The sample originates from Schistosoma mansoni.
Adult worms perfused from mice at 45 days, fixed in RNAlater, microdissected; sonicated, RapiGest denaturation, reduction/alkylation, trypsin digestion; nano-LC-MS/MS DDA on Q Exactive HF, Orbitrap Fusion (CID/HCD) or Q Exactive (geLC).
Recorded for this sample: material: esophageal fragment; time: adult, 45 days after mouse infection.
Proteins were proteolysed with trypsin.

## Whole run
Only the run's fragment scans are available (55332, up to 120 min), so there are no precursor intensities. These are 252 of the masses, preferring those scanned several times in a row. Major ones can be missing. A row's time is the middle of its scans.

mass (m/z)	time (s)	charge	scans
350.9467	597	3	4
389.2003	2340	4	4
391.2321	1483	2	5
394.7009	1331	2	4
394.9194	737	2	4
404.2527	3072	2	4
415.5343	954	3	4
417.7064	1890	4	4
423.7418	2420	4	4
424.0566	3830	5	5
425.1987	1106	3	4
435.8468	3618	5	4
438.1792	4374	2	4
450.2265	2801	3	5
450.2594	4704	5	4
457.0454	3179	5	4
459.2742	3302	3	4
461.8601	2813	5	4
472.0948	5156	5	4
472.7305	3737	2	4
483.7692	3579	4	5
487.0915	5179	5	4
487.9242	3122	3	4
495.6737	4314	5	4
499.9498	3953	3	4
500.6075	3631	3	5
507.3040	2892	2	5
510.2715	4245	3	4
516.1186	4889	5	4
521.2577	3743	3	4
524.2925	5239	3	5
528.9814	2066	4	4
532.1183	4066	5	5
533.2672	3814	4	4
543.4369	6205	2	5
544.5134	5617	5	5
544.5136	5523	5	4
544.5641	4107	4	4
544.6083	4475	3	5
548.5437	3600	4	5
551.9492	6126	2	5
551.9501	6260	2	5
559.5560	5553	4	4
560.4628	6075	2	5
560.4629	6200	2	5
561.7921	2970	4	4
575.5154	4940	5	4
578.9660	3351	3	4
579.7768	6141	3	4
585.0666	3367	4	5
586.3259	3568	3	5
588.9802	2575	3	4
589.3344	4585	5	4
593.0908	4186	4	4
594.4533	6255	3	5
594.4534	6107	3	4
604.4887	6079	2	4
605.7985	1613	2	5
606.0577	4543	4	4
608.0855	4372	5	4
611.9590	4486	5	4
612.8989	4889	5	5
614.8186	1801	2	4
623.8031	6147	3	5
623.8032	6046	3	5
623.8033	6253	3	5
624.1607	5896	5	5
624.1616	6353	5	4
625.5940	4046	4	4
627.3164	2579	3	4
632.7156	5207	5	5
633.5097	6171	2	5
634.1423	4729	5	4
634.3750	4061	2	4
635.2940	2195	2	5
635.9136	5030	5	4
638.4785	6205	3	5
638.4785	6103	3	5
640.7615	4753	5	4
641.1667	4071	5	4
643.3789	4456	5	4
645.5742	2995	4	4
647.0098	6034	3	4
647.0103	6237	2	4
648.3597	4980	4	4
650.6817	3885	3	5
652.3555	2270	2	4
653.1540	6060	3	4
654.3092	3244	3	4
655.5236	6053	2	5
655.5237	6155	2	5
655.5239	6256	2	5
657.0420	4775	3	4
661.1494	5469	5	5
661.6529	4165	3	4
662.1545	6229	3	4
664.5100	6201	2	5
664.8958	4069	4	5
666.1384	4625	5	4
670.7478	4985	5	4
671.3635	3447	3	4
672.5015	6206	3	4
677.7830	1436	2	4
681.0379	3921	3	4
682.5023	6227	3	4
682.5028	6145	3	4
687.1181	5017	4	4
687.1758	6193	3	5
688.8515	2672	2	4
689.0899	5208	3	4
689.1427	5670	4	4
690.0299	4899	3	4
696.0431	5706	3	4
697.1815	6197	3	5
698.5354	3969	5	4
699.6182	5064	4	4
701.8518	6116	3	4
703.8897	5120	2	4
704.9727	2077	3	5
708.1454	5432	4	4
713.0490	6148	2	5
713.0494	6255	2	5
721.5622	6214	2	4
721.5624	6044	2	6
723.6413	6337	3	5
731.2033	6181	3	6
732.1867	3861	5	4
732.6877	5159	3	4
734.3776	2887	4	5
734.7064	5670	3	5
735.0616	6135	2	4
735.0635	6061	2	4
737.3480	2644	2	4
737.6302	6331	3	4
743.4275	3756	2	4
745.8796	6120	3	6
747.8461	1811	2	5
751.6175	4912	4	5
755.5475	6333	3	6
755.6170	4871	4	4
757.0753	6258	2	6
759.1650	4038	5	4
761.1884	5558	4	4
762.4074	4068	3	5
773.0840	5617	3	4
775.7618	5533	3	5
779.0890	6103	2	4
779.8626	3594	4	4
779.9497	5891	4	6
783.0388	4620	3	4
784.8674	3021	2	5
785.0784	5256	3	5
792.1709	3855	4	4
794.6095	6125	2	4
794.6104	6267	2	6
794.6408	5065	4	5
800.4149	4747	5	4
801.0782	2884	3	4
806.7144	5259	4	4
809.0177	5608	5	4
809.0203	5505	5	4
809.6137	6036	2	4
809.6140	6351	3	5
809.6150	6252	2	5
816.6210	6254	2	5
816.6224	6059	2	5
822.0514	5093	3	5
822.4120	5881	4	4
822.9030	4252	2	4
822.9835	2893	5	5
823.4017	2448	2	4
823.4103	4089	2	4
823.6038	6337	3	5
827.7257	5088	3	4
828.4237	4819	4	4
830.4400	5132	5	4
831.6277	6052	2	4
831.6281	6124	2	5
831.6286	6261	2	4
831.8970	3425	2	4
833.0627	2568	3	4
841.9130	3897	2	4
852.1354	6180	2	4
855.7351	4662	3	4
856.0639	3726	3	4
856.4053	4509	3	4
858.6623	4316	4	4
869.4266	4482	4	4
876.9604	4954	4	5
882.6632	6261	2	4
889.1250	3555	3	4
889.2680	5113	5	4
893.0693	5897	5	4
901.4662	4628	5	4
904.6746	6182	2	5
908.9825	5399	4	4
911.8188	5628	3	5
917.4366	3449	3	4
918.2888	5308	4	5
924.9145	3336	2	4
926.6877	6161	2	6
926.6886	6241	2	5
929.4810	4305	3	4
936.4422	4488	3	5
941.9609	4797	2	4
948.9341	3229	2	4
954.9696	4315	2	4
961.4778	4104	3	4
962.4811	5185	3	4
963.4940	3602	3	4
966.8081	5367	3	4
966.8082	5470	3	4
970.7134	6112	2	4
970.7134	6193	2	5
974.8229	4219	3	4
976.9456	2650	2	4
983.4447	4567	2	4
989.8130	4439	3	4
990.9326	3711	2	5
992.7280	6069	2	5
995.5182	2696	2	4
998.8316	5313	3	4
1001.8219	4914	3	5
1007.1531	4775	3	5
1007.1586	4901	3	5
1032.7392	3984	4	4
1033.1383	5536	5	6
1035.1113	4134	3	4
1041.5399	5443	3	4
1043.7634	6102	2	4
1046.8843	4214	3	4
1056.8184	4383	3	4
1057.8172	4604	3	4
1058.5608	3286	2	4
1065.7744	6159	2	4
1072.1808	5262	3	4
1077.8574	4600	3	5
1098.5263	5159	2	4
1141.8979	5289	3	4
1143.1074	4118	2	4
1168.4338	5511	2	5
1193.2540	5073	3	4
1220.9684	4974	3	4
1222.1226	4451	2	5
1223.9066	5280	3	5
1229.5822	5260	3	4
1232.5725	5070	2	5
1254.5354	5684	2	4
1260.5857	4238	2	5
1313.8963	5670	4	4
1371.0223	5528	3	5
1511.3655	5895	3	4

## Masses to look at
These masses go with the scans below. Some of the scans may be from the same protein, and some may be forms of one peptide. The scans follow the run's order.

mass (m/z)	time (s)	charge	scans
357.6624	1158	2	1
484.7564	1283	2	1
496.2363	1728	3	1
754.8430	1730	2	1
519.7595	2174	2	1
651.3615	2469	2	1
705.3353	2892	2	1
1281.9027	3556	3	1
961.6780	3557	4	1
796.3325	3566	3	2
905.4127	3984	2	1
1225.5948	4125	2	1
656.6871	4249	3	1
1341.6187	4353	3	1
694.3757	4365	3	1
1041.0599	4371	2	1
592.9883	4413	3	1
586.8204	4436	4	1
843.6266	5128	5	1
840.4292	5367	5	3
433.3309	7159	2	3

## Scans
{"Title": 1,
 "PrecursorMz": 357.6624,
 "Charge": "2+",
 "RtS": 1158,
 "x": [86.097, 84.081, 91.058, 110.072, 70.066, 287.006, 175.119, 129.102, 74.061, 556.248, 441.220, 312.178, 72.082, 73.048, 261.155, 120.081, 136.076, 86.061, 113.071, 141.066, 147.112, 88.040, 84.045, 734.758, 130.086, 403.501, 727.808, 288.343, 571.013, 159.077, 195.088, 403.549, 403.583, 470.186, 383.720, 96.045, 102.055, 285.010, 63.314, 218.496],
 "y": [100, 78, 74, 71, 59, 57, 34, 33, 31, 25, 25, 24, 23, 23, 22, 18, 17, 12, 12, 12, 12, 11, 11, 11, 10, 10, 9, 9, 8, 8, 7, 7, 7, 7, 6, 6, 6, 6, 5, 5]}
Ion assignments: none made
Call: unidentified

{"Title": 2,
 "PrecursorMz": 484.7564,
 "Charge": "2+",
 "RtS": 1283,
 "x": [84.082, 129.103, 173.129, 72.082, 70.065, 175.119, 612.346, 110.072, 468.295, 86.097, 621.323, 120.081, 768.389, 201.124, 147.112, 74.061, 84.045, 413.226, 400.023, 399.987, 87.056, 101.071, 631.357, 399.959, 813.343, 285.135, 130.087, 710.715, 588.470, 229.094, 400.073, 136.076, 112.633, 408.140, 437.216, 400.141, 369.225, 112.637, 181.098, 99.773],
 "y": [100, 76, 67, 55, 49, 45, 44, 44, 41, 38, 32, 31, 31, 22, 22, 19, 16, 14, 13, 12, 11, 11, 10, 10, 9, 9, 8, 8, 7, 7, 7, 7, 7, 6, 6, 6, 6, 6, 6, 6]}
Ion assignments: 175.119 -> y1 +R, 413.226 -> y3 +TH, 621.323 -> y5 +HA, 768.389 -> y6 +F, 201.124 -> b2 +SI, 173.129 -> a2, 74.061 -> Imm-T, 86.097 -> Imm-L/I, 110.072 -> Imm-H, 120.081 -> Imm-F
Call: SIFHATHR, high
Protein: Proteasome subunit beta (A0A5K4F079)

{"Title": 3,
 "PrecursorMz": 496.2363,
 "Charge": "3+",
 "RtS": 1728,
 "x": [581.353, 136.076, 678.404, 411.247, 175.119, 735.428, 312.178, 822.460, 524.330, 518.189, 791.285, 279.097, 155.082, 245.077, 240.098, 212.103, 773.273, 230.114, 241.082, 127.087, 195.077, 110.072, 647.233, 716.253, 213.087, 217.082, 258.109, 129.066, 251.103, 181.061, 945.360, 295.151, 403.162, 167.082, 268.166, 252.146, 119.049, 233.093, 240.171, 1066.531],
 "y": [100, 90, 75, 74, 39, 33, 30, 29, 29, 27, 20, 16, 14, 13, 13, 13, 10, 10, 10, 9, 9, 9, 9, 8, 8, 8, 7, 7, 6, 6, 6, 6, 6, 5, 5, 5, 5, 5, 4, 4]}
Ion assignments: 175.119 -> y1 +R, 312.178 -> y2 +H, 411.247 -> y3 +V, 524.330 -> y4 +I, 581.353 -> y5 +G, 678.404 -> y6 +P, 735.428 -> y7 +G, 822.460 -> y8 +S, 1066.531 -> y10 +DE, 258.109 -> b2 +QE, 295.151 -> y2-NH3, 240.098 -> b2-H2O, 241.082 -> b2-NH3, 403.162 -> b3-H2O, 518.189 -> b4-H2O, 647.233 -> b5-H2O, 791.285 -> b7-H2O, 945.360 -> b9-H2O, 230.114 -> a2, 127.087 -> internal GP-CO, 155.082 -> internal GP, 212.103 -> internal GPG, 217.082 -> internal ES, 245.077 -> internal DE, 251.103 -> internal YD-CO, 268.166 -> internal PGI, 279.097 -> internal YD, 110.072 -> Imm-H, 136.076 -> Imm-Y
Call: QEYDESGPGIVHR, very high
Protein: Actin-2 (P53471)

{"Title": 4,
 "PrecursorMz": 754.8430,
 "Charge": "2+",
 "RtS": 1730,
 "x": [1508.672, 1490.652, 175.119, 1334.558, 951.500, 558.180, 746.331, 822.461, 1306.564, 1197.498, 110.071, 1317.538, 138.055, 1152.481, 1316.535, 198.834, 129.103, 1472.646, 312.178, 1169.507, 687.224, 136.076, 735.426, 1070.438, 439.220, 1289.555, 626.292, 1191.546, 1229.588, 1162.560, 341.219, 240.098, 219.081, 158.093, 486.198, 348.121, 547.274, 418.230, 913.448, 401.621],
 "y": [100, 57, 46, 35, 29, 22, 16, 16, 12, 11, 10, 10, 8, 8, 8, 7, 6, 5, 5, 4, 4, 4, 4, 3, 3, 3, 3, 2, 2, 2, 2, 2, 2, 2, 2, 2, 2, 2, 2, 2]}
Relative to scan 3, this peptide measures about 21.98 Da heavier. Recurring here: that scan's y1, y2, y7 and y8.
Ion assignments: 175.119 -> y1 +R, 312.178 -> y2 +H, 735.426 -> y7, 822.461 -> y8 +S, 951.500 -> y9 +E, 1229.588 -> y11 +YD, 558.180 -> b4, 687.224 -> b5 +E, 1197.498 -> b11, 1334.558 -> b12 +H, 158.093 -> y1-NH3, 1317.538 -> b12-NH3, 1169.507 -> a11, 1306.564 -> a12, 746.331 -> precursor-NH3 2+, 1508.672 -> precursor, 110.071 -> Imm-H, 136.076 -> Imm-Y
Call: QEYDESGPGIVHR, carrying a sodium ion in place of a proton (+21.982 Da) at an undetermined site, high
Protein: Actin-2 (P53471)

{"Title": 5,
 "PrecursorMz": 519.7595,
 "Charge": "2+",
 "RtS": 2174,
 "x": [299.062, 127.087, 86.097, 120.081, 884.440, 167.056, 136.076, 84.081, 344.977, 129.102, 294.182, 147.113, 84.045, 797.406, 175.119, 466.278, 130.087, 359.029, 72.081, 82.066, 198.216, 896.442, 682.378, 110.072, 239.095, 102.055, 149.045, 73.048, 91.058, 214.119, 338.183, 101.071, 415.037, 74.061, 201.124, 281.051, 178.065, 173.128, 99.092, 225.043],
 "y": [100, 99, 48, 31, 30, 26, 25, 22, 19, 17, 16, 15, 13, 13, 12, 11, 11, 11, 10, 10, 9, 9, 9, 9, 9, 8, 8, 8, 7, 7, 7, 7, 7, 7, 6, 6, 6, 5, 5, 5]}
Ion assignments: 147.113 -> y1 +K, 294.182 -> y2 +F, 682.378 -> y6, 797.406 -> y7 +D, 884.440 -> y8 +S, 129.102 -> y1-H2O, 130.087 -> y1-NH3, 127.087 -> a1, 214.119 -> a2, 173.128 -> internal SL-CO, 201.124 -> internal SL, 74.061 -> Imm-T, 84.081 -> Imm-K-NH3, 86.097 -> Imm-L/I, 120.081 -> Imm-F
Call: [Carbamidomethyl]-PSDTSSLFK, high
Protein: UTP--glucose-1-phosphate uridylyltransferase (A0A3Q0KM39)

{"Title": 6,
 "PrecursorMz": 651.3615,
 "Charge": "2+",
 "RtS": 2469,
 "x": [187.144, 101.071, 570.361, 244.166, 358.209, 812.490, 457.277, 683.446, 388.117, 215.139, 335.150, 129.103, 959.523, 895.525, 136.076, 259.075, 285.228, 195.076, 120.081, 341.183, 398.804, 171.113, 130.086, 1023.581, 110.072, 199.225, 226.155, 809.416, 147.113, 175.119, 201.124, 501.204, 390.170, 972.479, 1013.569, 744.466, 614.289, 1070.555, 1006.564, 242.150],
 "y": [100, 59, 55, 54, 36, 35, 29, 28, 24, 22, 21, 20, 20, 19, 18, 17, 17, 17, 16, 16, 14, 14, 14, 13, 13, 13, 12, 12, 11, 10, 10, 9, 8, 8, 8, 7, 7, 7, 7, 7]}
Ion assignments: 147.113 -> y1 +K, 244.166 -> y2 +P, 358.209 -> y3 +N, 457.277 -> y4 +V, 570.361 -> y5 +I, 683.446 -> y6 +I, 812.490 -> y7 +E, 959.523 -> y8 +M[Oxidation], 215.139 -> b2 +TL, 129.103 -> y1-H2O, 130.086 -> y1-NH3, 226.155 -> y2-H2O, 341.183 -> y3-NH3, 895.525 -> y8-CH4SO, 1023.581 -> y9-CH4SO, 1070.555 -> y9-NH3, 187.144 -> a2, 242.150 -> internal LQ, 390.170 -> internal M[Oxidation]EI, 101.071 -> Imm-Q
Call: TLQM[Oxidation]EIIVNPK, very high
Protein: UTP--glucose-1-phosphate uridylyltransferase (A0A3Q0KM39)

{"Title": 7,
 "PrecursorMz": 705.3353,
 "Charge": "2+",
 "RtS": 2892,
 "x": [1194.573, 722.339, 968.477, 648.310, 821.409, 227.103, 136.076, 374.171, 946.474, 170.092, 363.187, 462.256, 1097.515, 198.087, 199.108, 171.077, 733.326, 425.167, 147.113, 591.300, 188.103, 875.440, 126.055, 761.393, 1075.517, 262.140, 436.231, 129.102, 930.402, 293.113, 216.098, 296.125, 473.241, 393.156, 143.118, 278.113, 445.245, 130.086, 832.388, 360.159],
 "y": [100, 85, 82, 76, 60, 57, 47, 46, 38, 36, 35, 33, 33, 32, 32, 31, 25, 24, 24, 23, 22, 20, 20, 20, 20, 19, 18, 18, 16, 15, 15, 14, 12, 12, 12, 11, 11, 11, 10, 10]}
Ion assignments: 147.113 -> y1 +K, 262.140 -> y2 +D, 363.187 -> y3 +T, 462.256 -> y4 +V, 591.300 -> y5 +E, 722.339 -> y6 +M, 821.409 -> y7 +V, 968.477 -> y8 +F, 1097.515 -> y9 +E, 1194.573 -> y10 +P, 216.098 -> b2 +QS, 129.102 -> y1-H2O, 130.086 -> y1-NH3, 198.087 -> b2-H2O, 296.125 -> b3-NH3, 425.167 -> b4-NH3, 930.402 -> b8-H2O, 188.103 -> a2, 199.108 -> internal PE-CO, 227.103 -> internal PE, 360.159 -> internal VME, 374.171 -> internal PEF, 473.241 -> internal PEFV, 733.326 -> internal PEFVME
Call: QSPEFVMEVTDK, very high
Protein: UTP--glucose-1-phosphate uridylyltransferase (A0A3Q0KM39)

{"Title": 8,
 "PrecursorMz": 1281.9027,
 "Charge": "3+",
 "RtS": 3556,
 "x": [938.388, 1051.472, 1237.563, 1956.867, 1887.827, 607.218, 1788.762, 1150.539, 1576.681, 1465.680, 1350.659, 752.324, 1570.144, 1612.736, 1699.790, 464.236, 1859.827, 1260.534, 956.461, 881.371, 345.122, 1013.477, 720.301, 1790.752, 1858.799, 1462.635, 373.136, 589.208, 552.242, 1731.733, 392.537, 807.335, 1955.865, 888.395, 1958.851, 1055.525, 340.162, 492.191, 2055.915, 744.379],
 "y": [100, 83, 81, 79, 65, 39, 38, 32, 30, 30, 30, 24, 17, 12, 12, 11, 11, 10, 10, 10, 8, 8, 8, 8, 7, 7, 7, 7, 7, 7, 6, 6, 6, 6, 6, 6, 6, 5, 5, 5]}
Ion assignments: 464.236 -> y4, 752.324 -> y6 +C[Carbamidomethyl]Q, 881.371 -> y7 +E, 938.388 -> y8 +G, 1051.472 -> y9 +L, 1150.539 -> y10 +V, 1237.563 -> y11 +S, 1350.659 -> y12 +L, 1465.680 -> y13 +D, 1612.736 -> y14 +F, 1699.790 -> y15 +S, 1859.827 -> y16 +C[Carbamidomethyl], 1956.867 -> y17 +P, 2055.915 -> y18 +V, 1462.635 -> b14, 1576.681 -> b15 +N, 1788.762 -> b17 +PD, 1887.827 -> b18 +V, 340.162 -> internal PQN, 345.122 -> internal PC[Carbamidomethyl]S, 373.136 -> internal NEE, 492.191 -> internal PC[Carbamidomethyl]SF, 552.242 -> internal PQNPD, 607.218 -> internal PC[Carbamidomethyl]SFD, 720.301 -> internal PC[Carbamidomethyl]SFDL
Call: GVNEEC[Carbamidomethyl]SGPGLHPQNPDVPC[Carbamidomethyl]SFDLSVLGEC[Carbamidomethyl]QSTEK, high
Protein: Sodium/potassium-transporting ATPase subunit beta (A0A5K4FAC5)

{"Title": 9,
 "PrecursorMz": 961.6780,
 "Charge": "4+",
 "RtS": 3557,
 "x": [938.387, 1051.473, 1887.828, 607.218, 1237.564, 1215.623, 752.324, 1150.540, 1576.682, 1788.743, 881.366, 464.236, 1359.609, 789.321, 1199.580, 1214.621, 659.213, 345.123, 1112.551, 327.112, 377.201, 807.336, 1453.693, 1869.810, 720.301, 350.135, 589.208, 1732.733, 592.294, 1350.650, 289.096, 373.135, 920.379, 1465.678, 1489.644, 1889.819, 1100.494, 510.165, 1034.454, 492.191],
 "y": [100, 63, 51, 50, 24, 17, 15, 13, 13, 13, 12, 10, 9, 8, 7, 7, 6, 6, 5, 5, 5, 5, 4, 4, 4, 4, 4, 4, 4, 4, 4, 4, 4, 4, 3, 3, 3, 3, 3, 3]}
Same neutral mass as scan 8, at another charge and at about the same time. Recurring here: scan 8's y6, y7, y8, y9, y10, y11, y12 and y13.
Ion assignments: 377.201 -> y3 +TEK, 464.236 -> y4 +S, 592.294 -> y5 +Q, 752.324 -> y6 +C[Carbamidomethyl], 881.366 -> y7 +E, 938.387 -> y8 +G, 1051.473 -> y9 +L, 1150.540 -> y10 +V, 1237.564 -> y11 +S, 1350.650 -> y12 +L, 1465.678 -> y13 +D, 1576.682 -> b15, 1788.743 -> b17 +PD, 1887.828 -> b18 +V, 920.379 -> y8-H2O, 1034.454 -> y9-NH3, 1869.810 -> b18-H2O, 289.096 -> internal C[Carbamidomethyl]Q, 327.112 -> internal PC[Carbamidomethyl]S-H2O, 345.123 -> internal PC[Carbamidomethyl]S, 350.135 -> internal SFD, 373.135 -> internal NEE, 492.191 -> internal PC[Carbamidomethyl]SF, 510.165 -> internal C[Carbamidomethyl]SFD, 607.218 -> internal PC[Carbamidomethyl]SFD, 720.301 -> internal PC[Carbamidomethyl]SFDL
Call: GVNEEC[Carbamidomethyl]SGPGLHPQNPDVPC[Carbamidomethyl]SFDLSVLGEC[Carbamidomethyl]QSTEK, high
Protein: Sodium/potassium-transporting ATPase subunit beta (A0A5K4FAC5)

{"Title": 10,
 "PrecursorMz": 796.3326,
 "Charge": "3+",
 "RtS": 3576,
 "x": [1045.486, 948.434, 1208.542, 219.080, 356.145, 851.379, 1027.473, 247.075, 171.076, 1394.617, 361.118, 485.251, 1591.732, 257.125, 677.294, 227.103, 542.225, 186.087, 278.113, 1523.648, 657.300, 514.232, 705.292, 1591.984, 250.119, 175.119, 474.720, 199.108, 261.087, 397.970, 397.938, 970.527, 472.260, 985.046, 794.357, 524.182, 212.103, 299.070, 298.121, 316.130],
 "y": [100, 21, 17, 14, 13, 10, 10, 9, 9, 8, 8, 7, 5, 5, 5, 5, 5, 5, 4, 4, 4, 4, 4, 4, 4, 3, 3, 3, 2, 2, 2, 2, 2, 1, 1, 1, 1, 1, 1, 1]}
Ion assignments: 175.119 -> y1 +R, 485.251 -> y3 +FY, 657.300 -> y5 +GD, 794.357 -> y6 +H, 851.379 -> y7 +G, 948.434 -> y8 +P, 474.720 -> y8 2+, 1045.486 -> y9 +P, 1208.542 -> y10 +Y, 1394.617 -> y11 +W, 247.075 -> b2 +DM, 361.118 -> b3 +N, 524.182 -> b4 +Y, 1027.473 -> y9-H2O, 219.080 -> a2, 199.108 -> internal PE-CO, 212.103 -> internal NP, 227.103 -> internal PE, 250.119 -> internal NY-CO, 278.113 -> internal NY, 298.121 -> internal EW-H2O, 316.130 -> internal EW, 356.145 -> internal PEE, 542.225 -> internal PEEW, 705.292 -> internal PEEWY
Call: DMNYNPEEWYPPGHGDFYR, very high
Protein: UTP--glucose-1-phosphate uridylyltransferase (A0A3Q0KM39)

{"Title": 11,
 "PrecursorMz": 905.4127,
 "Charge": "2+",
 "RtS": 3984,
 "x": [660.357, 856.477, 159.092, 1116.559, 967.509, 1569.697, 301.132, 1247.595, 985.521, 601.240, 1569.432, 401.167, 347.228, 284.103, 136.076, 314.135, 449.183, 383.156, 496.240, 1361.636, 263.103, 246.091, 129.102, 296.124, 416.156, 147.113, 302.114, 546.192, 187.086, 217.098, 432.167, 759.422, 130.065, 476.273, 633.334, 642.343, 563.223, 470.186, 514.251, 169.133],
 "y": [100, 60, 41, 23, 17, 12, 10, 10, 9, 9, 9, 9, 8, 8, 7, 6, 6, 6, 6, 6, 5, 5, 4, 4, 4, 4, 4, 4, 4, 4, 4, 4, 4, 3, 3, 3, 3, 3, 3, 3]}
Ion assignments: 147.113 -> y1 +K, 347.228 -> y3 +SI, 476.273 -> y4 +E, 660.357 -> y6 +PS, 759.422 -> y7 +V, 856.477 -> y8 +P, 985.521 -> y9 +E, 1116.559 -> y10 +M, 1247.595 -> y11 +M, 1361.636 -> y12 +N, 263.103 -> b2 +FD, 449.183 -> b3 +W, 563.223 -> b4 +N, 129.102 -> y1-H2O, 642.343 -> y6-H2O, 967.509 -> y9-H2O, 546.192 -> b4-NH3, 246.091 -> internal NM, 296.124 -> internal PSE-H2O, 301.132 -> internal WN, 302.114 -> internal DW, 314.135 -> internal PSE, 401.167 -> internal PSES, 416.156 -> internal DWN, 432.167 -> internal WNM, 514.251 -> internal PSESI, 159.092 -> Imm-W
Call: FDWNMMEPVPSESIK, very high
Protein: UTP--glucose-1-phosphate uridylyltransferase (A0A3Q0KM39)

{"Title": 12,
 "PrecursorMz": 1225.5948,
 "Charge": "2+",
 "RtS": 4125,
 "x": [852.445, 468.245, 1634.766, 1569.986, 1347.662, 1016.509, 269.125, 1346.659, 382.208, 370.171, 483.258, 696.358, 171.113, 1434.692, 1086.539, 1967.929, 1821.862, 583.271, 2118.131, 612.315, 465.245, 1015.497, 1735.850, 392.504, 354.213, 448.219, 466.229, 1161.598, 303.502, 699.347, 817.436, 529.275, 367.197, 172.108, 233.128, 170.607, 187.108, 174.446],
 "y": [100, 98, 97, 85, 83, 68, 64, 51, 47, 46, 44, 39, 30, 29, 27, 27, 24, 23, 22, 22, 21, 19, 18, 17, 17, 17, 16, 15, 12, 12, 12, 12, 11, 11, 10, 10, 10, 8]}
Ion assignments: 367.197 -> y3 +GYK, 468.245 -> y4 +T, 583.271 -> y5 +D, 696.358 -> y6 +L, 852.445 -> y8 +GV, 1086.539 -> y10 +AY, 1346.659 -> y12 +PY, 1634.766 -> y16, 1967.929 -> y19 +FSV, 370.171 -> b4, 483.258 -> b5 +L, 465.245 -> b5-H2O, 466.229 -> b5-NH3, 612.315 -> b6-H2O, 699.347 -> b7-H2O, 171.113 -> a2, 187.108 -> internal SV, 269.125 -> internal PGN, 382.208 -> internal PGNL, 529.275 -> internal PGNLF, 1347.662 -> y12 isotope
Call: TPGNLFSVGSGSPYAYGVLDTGYK, high
Protein: Proteasome subunit beta (A0A5K4F079)

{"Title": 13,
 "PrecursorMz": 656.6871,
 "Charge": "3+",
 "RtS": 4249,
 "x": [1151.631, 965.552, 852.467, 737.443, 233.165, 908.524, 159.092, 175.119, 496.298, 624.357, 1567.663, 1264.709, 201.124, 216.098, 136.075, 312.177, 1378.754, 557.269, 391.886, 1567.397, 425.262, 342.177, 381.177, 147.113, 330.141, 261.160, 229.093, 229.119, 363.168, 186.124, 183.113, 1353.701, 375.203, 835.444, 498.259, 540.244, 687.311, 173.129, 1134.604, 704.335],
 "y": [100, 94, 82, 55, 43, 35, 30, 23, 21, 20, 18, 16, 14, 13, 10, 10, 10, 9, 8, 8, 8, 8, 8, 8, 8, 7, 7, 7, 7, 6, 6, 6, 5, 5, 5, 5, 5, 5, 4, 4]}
Ion assignments: 175.119 -> y1 +R, 312.177 -> y2 +H, 425.262 -> y3 +L, 496.298 -> y4 +A, 624.357 -> y5 +Q, 737.443 -> y6 +L, 852.467 -> y7 +D, 965.552 -> y8 +I, 1151.631 -> y9 +W, 1264.709 -> y10 +L, 1378.754 -> y11 +N, 261.160 -> b2 +IF, 375.203 -> b3 +N, 704.335 -> b6 +TNN, 835.444 -> y7-NH3, 1134.604 -> y9-NH3, 687.311 -> b6-NH3, 233.165 -> a2, 201.124 -> internal ID-CO, 216.098 -> internal NT, 229.093 -> internal NN, 229.119 -> internal ID, 330.141 -> internal NTN, 342.177 -> internal NNL, 363.168 -> internal FNT, 159.092 -> Imm-W
Call: IFNTNNLWIDLQALHR, very high
Protein: UTP--glucose-1-phosphate uridylyltransferase (A0A3Q0KM39)

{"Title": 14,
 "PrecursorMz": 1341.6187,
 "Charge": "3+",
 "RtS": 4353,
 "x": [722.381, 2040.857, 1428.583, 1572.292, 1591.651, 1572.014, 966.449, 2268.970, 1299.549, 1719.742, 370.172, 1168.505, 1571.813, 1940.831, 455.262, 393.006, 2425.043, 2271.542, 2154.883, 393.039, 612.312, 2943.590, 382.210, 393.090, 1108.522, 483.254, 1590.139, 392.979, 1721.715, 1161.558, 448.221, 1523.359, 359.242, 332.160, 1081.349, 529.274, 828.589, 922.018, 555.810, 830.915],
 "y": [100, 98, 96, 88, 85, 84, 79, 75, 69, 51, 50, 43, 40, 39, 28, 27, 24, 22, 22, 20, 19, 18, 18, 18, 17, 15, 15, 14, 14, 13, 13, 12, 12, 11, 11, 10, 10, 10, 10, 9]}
Against scan 12, the neutral mass is about 1572.66 Da heavier. Recurring here: scan 12's b4 and b5. Shifted by that mass: scan 12's y6 to 2268.970 (y19 here).
Ion assignments: 359.242 -> y3 +LAR, 722.381 -> y6 +AYE, 966.449 -> y8 +ED, 1168.505 -> y10 +SD, 1299.549 -> y11 +M, 1428.583 -> y12 +E, 1591.651 -> y13 +Y, 1719.742 -> y14 +K, 2040.857 -> y17 +TGY, 2268.970 -> y19 +LD, 2425.043 -> y21 +GV, 370.172 -> b4, 483.254 -> b5 +L, 612.312 -> b6-H2O, 455.262 -> a5, 332.160 -> internal PYA, 382.210 -> internal PGNL, 529.274 -> internal PGNLF
Call: TPGNLFSVGSGSPYAYGVLDTGYKYEMSDEDAYELAR, high
Protein: Proteasome subunit beta (A0A5K4F079)

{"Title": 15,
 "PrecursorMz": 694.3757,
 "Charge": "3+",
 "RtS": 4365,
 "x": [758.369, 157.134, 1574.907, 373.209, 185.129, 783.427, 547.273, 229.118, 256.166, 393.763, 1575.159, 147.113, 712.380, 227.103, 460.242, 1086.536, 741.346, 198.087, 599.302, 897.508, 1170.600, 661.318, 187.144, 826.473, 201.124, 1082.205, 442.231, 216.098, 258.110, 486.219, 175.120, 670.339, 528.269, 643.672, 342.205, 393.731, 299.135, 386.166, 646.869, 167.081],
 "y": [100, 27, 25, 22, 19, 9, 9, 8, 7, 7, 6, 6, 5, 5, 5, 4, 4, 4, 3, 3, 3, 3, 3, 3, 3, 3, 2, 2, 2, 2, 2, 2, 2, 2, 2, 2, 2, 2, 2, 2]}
Ion assignments: 147.113 -> y1 +K, 373.209 -> y3 +PE, 460.242 -> y4 +S, 547.273 -> y5 +S, 661.318 -> y6 +N, 758.369 -> y7 +P, 1086.536 -> y10 +NTI, 185.129 -> b2 +AL, 256.166 -> b3 +A, 442.231 -> b5 +AD, 670.339 -> b7 +LD, 783.427 -> b8 +L, 741.346 -> y7-NH3, 157.134 -> a2, 198.087 -> internal NT-H2O, 201.124 -> internal DL-CO, 216.098 -> internal NT, 227.103 -> internal PE, 229.118 -> internal DL, 258.110 -> internal AAD, 299.135 -> internal PNS, 342.205 -> internal LDL, 386.166 -> internal PNSS
Call: ALAADLDLLVNTIPNSSPEK, very high
Protein: UTP--glucose-1-phosphate uridylyltransferase (A0A3Q0KM39)

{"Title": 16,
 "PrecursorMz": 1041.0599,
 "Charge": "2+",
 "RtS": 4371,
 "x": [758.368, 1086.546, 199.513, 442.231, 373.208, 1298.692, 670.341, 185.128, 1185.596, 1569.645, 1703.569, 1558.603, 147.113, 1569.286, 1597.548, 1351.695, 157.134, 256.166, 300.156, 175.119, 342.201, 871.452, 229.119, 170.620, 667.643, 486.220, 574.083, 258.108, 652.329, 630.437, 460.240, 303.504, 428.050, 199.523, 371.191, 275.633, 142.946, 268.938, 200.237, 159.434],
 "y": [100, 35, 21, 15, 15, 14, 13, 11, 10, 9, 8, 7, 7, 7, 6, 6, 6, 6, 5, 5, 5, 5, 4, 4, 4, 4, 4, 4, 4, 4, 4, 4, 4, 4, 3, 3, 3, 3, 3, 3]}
The same neutral mass as scan 15, in a different charge state and at about the same time. Recurring here: that scan's b3, b5, b7, y1, y3, y4, y7 and y10.
Ion assignments: 147.113 -> y1 +K, 373.208 -> y3 +PE, 460.240 -> y4 +S, 758.368 -> y7 +PNS, 871.452 -> y8 +I, 1086.546 -> y10 +NT, 1298.692 -> y12 +LV, 185.128 -> b2 +AL, 256.166 -> b3 +A, 442.231 -> b5 +AD, 670.341 -> b7 +LD, 652.329 -> b7-H2O, 157.134 -> a2, 229.119 -> internal DL, 258.108 -> internal AAD, 300.156 -> internal ADL, 342.201 -> internal LDL, 371.191 -> internal LAAD
Call: ALAADLDLLVNTIPNSSPEK, very high
Protein: UTP--glucose-1-phosphate uridylyltransferase (A0A3Q0KM39)

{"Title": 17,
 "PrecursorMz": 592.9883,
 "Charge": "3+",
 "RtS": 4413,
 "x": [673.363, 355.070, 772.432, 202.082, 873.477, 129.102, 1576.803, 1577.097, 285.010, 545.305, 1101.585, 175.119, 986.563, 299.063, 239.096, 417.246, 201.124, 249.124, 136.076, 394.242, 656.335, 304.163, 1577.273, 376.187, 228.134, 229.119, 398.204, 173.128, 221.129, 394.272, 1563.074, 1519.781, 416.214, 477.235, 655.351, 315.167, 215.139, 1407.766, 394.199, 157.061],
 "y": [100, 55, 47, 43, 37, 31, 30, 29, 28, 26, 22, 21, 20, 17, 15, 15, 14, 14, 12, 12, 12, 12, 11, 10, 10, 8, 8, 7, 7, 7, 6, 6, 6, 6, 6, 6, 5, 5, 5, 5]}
Ion assignments: 175.119 -> y1 +R, 304.163 -> y2 +E, 417.246 -> y3 +I, 545.305 -> y4 +Q, 673.363 -> y5 +Q, 772.432 -> y6 +V, 873.477 -> y7 +T, 986.563 -> y8 +L, 1101.585 -> y9 +D, 202.082 -> b2 +SN, 315.167 -> b3 +L, 416.214 -> b4 +T, 655.351 -> y5-H2O, 656.335 -> y5-NH3, 398.204 -> b4-H2O, 173.128 -> internal TV-CO, 201.124 -> internal TV, 215.139 -> internal LT, 221.129 -> internal TF-CO, 228.134 -> internal NL, 229.119 -> internal LD, 249.124 -> internal TF, 376.187 -> internal FLD, 477.235 -> internal TFLD
Call: SNLTFLDLTVQQIER, very high
Protein: UTP--glucose-1-phosphate uridylyltransferase (A0A3Q0KM39)

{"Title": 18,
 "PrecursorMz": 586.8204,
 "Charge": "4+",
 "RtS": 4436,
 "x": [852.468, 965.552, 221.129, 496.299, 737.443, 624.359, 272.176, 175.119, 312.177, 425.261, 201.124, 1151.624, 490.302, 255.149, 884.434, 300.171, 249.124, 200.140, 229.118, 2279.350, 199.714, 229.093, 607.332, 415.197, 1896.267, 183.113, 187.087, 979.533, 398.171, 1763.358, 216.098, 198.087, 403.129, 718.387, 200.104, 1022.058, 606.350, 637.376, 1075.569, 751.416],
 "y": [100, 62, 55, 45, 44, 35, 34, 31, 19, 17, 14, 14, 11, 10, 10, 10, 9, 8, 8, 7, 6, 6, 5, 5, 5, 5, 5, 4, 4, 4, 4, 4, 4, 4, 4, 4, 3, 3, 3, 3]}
Against scan 13, the neutral mass is about 376.21 Da heavier. The peaks in common include scan 13's y1, y2, y3, y4, y5, y6, y8 and y9. Shifted by that mass: that scan's b2 to 637.376 (b5 here), b3 to 751.416 (b6 here).
Ion assignments: 175.119 -> y1 +R, 312.177 -> y2 +H, 425.261 -> y3 +L, 496.299 -> y4 +A, 624.359 -> y5 +Q, 737.443 -> y6 +L, 965.552 -> y8 +ID, 1151.624 -> y9 +W, 249.124 -> b2 +TF, 490.302 -> b4 +KI, 637.376 -> b5 +F, 751.416 -> b6 +N, 852.468 -> b7 +T, 607.332 -> y5-NH3, 221.129 -> a2, 198.087 -> internal NT-H2O, 200.104 -> internal QA, 201.124 -> internal ID-CO, 216.098 -> internal NT, 229.093 -> internal NN, 229.118 -> internal ID, 272.176 -> internal LW-CO, 300.171 -> internal LW, 415.197 -> internal WID
Call: TFKIFNTNNLWIDLQALHR, very high
Protein: UTP--glucose-1-phosphate uridylyltransferase (A0A3Q0KM39)

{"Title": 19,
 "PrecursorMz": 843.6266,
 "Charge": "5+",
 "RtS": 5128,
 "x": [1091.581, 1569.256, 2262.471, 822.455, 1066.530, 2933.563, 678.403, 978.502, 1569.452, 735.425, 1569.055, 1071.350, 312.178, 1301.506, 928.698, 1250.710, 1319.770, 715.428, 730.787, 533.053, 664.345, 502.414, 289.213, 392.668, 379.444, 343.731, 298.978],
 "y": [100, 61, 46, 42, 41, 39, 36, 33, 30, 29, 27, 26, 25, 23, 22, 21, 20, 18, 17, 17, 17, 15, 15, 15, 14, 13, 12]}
Against scan 3, this peptide measures about 2727.41 Da heavier. The peaks in common include scan 3's y2, y6, y7, y8 and y10.
Ion assignments: 312.178 -> y2 +HR, 678.403 -> y6, 735.425 -> y7 +G, 822.455 -> y8 +S, 1066.530 -> y10 +DE, 664.345 -> b5, 978.502 -> b9, 1091.581 -> b10 +I
Call: KYSVWIGGSILASLSTFQQM[Oxidation]WISKQEYDESGPGIVHR, low
Protein: Actin-2 (P53471), if the peptide is right

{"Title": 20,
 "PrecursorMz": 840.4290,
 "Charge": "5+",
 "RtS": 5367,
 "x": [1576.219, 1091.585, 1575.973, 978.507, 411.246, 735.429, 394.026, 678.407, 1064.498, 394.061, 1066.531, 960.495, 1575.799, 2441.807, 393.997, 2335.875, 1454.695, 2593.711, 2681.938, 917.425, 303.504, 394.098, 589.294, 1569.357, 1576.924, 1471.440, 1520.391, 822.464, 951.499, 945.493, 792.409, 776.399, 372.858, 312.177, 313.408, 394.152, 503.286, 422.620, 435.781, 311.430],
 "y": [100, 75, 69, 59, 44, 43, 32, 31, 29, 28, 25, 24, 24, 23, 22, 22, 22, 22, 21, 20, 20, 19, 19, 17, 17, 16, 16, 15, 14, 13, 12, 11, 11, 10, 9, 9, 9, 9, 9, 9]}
Against scan 3, this peptide measures about 2711.42 Da heavier. The peaks in common include that scan's y2, y3, y6, y7, y8 and y10.
Ion assignments: 312.177 -> y2 +HR, 411.246 -> y3 +V, 678.407 -> y6 +PGI, 735.429 -> y7 +G, 822.464 -> y8 +S, 951.499 -> y9 +E, 1066.531 -> y10 +D, 978.507 -> b9, 1091.585 -> b10 +I, 960.495 -> b9-H2O
Call: KYSVWIGGSILASLSTFQQMWISKQEYDESGPGIVHR, high
Protein: Actin-2 (P53471)

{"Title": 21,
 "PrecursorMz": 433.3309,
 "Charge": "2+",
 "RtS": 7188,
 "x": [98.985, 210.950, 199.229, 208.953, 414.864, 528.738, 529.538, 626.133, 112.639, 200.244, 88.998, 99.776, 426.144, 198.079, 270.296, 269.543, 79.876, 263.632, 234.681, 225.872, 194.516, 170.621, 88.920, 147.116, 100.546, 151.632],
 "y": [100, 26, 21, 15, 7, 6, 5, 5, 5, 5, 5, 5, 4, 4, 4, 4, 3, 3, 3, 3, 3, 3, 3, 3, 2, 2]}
Ion assignments: none made
Call: unknown

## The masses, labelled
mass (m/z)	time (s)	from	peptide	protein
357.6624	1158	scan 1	unknown	-
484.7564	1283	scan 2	SIFHATHR	Proteasome subunit beta (A0A5K4F079)
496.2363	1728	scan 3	QEYDESGPGIVHR	Actin-2 (P53471)
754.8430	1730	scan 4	QEYDESGPGIVHR with a sodium ion in place of a proton (+21.982 Da); the site is not settled	Actin-2 (P53471)
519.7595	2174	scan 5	[Carbamidomethyl]-PSDTSSLFK	UTP--glucose-1-phosphate uridylyltransferase (A0A3Q0KM39)
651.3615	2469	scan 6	TLQM[Oxidation]EIIVNPK	UTP--glucose-1-phosphate uridylyltransferase (A0A3Q0KM39)
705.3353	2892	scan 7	QSPEFVMEVTDK	UTP--glucose-1-phosphate uridylyltransferase (A0A3Q0KM39)
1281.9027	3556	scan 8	GVNEEC[Carbamidomethyl]SGPGLHPQNPDVPC[Carbamidomethyl]SFDLSVLGEC[Carbamidomethyl]QSTEK	Sodium/potassium-transporting ATPase subunit beta (A0A5K4FAC5)
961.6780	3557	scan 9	GVNEEC[Carbamidomethyl]SGPGLHPQNPDVPC[Carbamidomethyl]SFDLSVLGEC[Carbamidomethyl]QSTEK	Sodium/potassium-transporting ATPase subunit beta (A0A5K4FAC5)
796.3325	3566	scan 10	DMNYNPEEWYPPGHGDFYR	UTP--glucose-1-phosphate uridylyltransferase (A0A3Q0KM39)
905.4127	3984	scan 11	FDWNMMEPVPSESIK	UTP--glucose-1-phosphate uridylyltransferase (A0A3Q0KM39)
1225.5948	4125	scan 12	TPGNLFSVGSGSPYAYGVLDTGYK	Proteasome subunit beta (A0A5K4F079)
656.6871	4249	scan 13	IFNTNNLWIDLQALHR	UTP--glucose-1-phosphate uridylyltransferase (A0A3Q0KM39)
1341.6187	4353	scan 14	TPGNLFSVGSGSPYAYGVLDTGYKYEMSDEDAYELAR	Proteasome subunit beta (A0A5K4F079)
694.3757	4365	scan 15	ALAADLDLLVNTIPNSSPEK	UTP--glucose-1-phosphate uridylyltransferase (A0A3Q0KM39)
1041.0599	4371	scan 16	ALAADLDLLVNTIPNSSPEK	UTP--glucose-1-phosphate uridylyltransferase (A0A3Q0KM39)
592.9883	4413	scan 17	SNLTFLDLTVQQIER	UTP--glucose-1-phosphate uridylyltransferase (A0A3Q0KM39)
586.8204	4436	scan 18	TFKIFNTNNLWIDLQALHR	UTP--glucose-1-phosphate uridylyltransferase (A0A3Q0KM39)
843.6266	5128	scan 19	KYSVWIGGSILASLSTFQQM[Oxidation]WISKQEYDESGPGIVHR (uncertain)	Actin-2 (P53471), if the peptide is right
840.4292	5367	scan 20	KYSVWIGGSILASLSTFQQMWISKQEYDESGPGIVHR	Actin-2 (P53471)
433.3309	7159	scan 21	unknown	-

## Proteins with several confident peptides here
- Scans 2, 12 and 14: 3 peptides of Proteasome subunit beta (A0A5K4F079). These scans cover residues 183-219 and 221-228 of its 264 residues.
- Scans 3, 4 and 20: 2 peptides of Actin-2 (P53471). These scans cover residues 337-373 of its 376 residues. Scan 19 may belong here too.
- Scans 5, 6, 7, 10, 11, 13, 15, 16, 17 and 18: 9 peptides of UTP--glucose-1-phosphate uridylyltransferase (A0A3Q0KM39). These scans cover residues 2-10, 20-39, 64-78, 125-139, 213-231, 280-291, 329-347 and 353-363 of its 514 residues.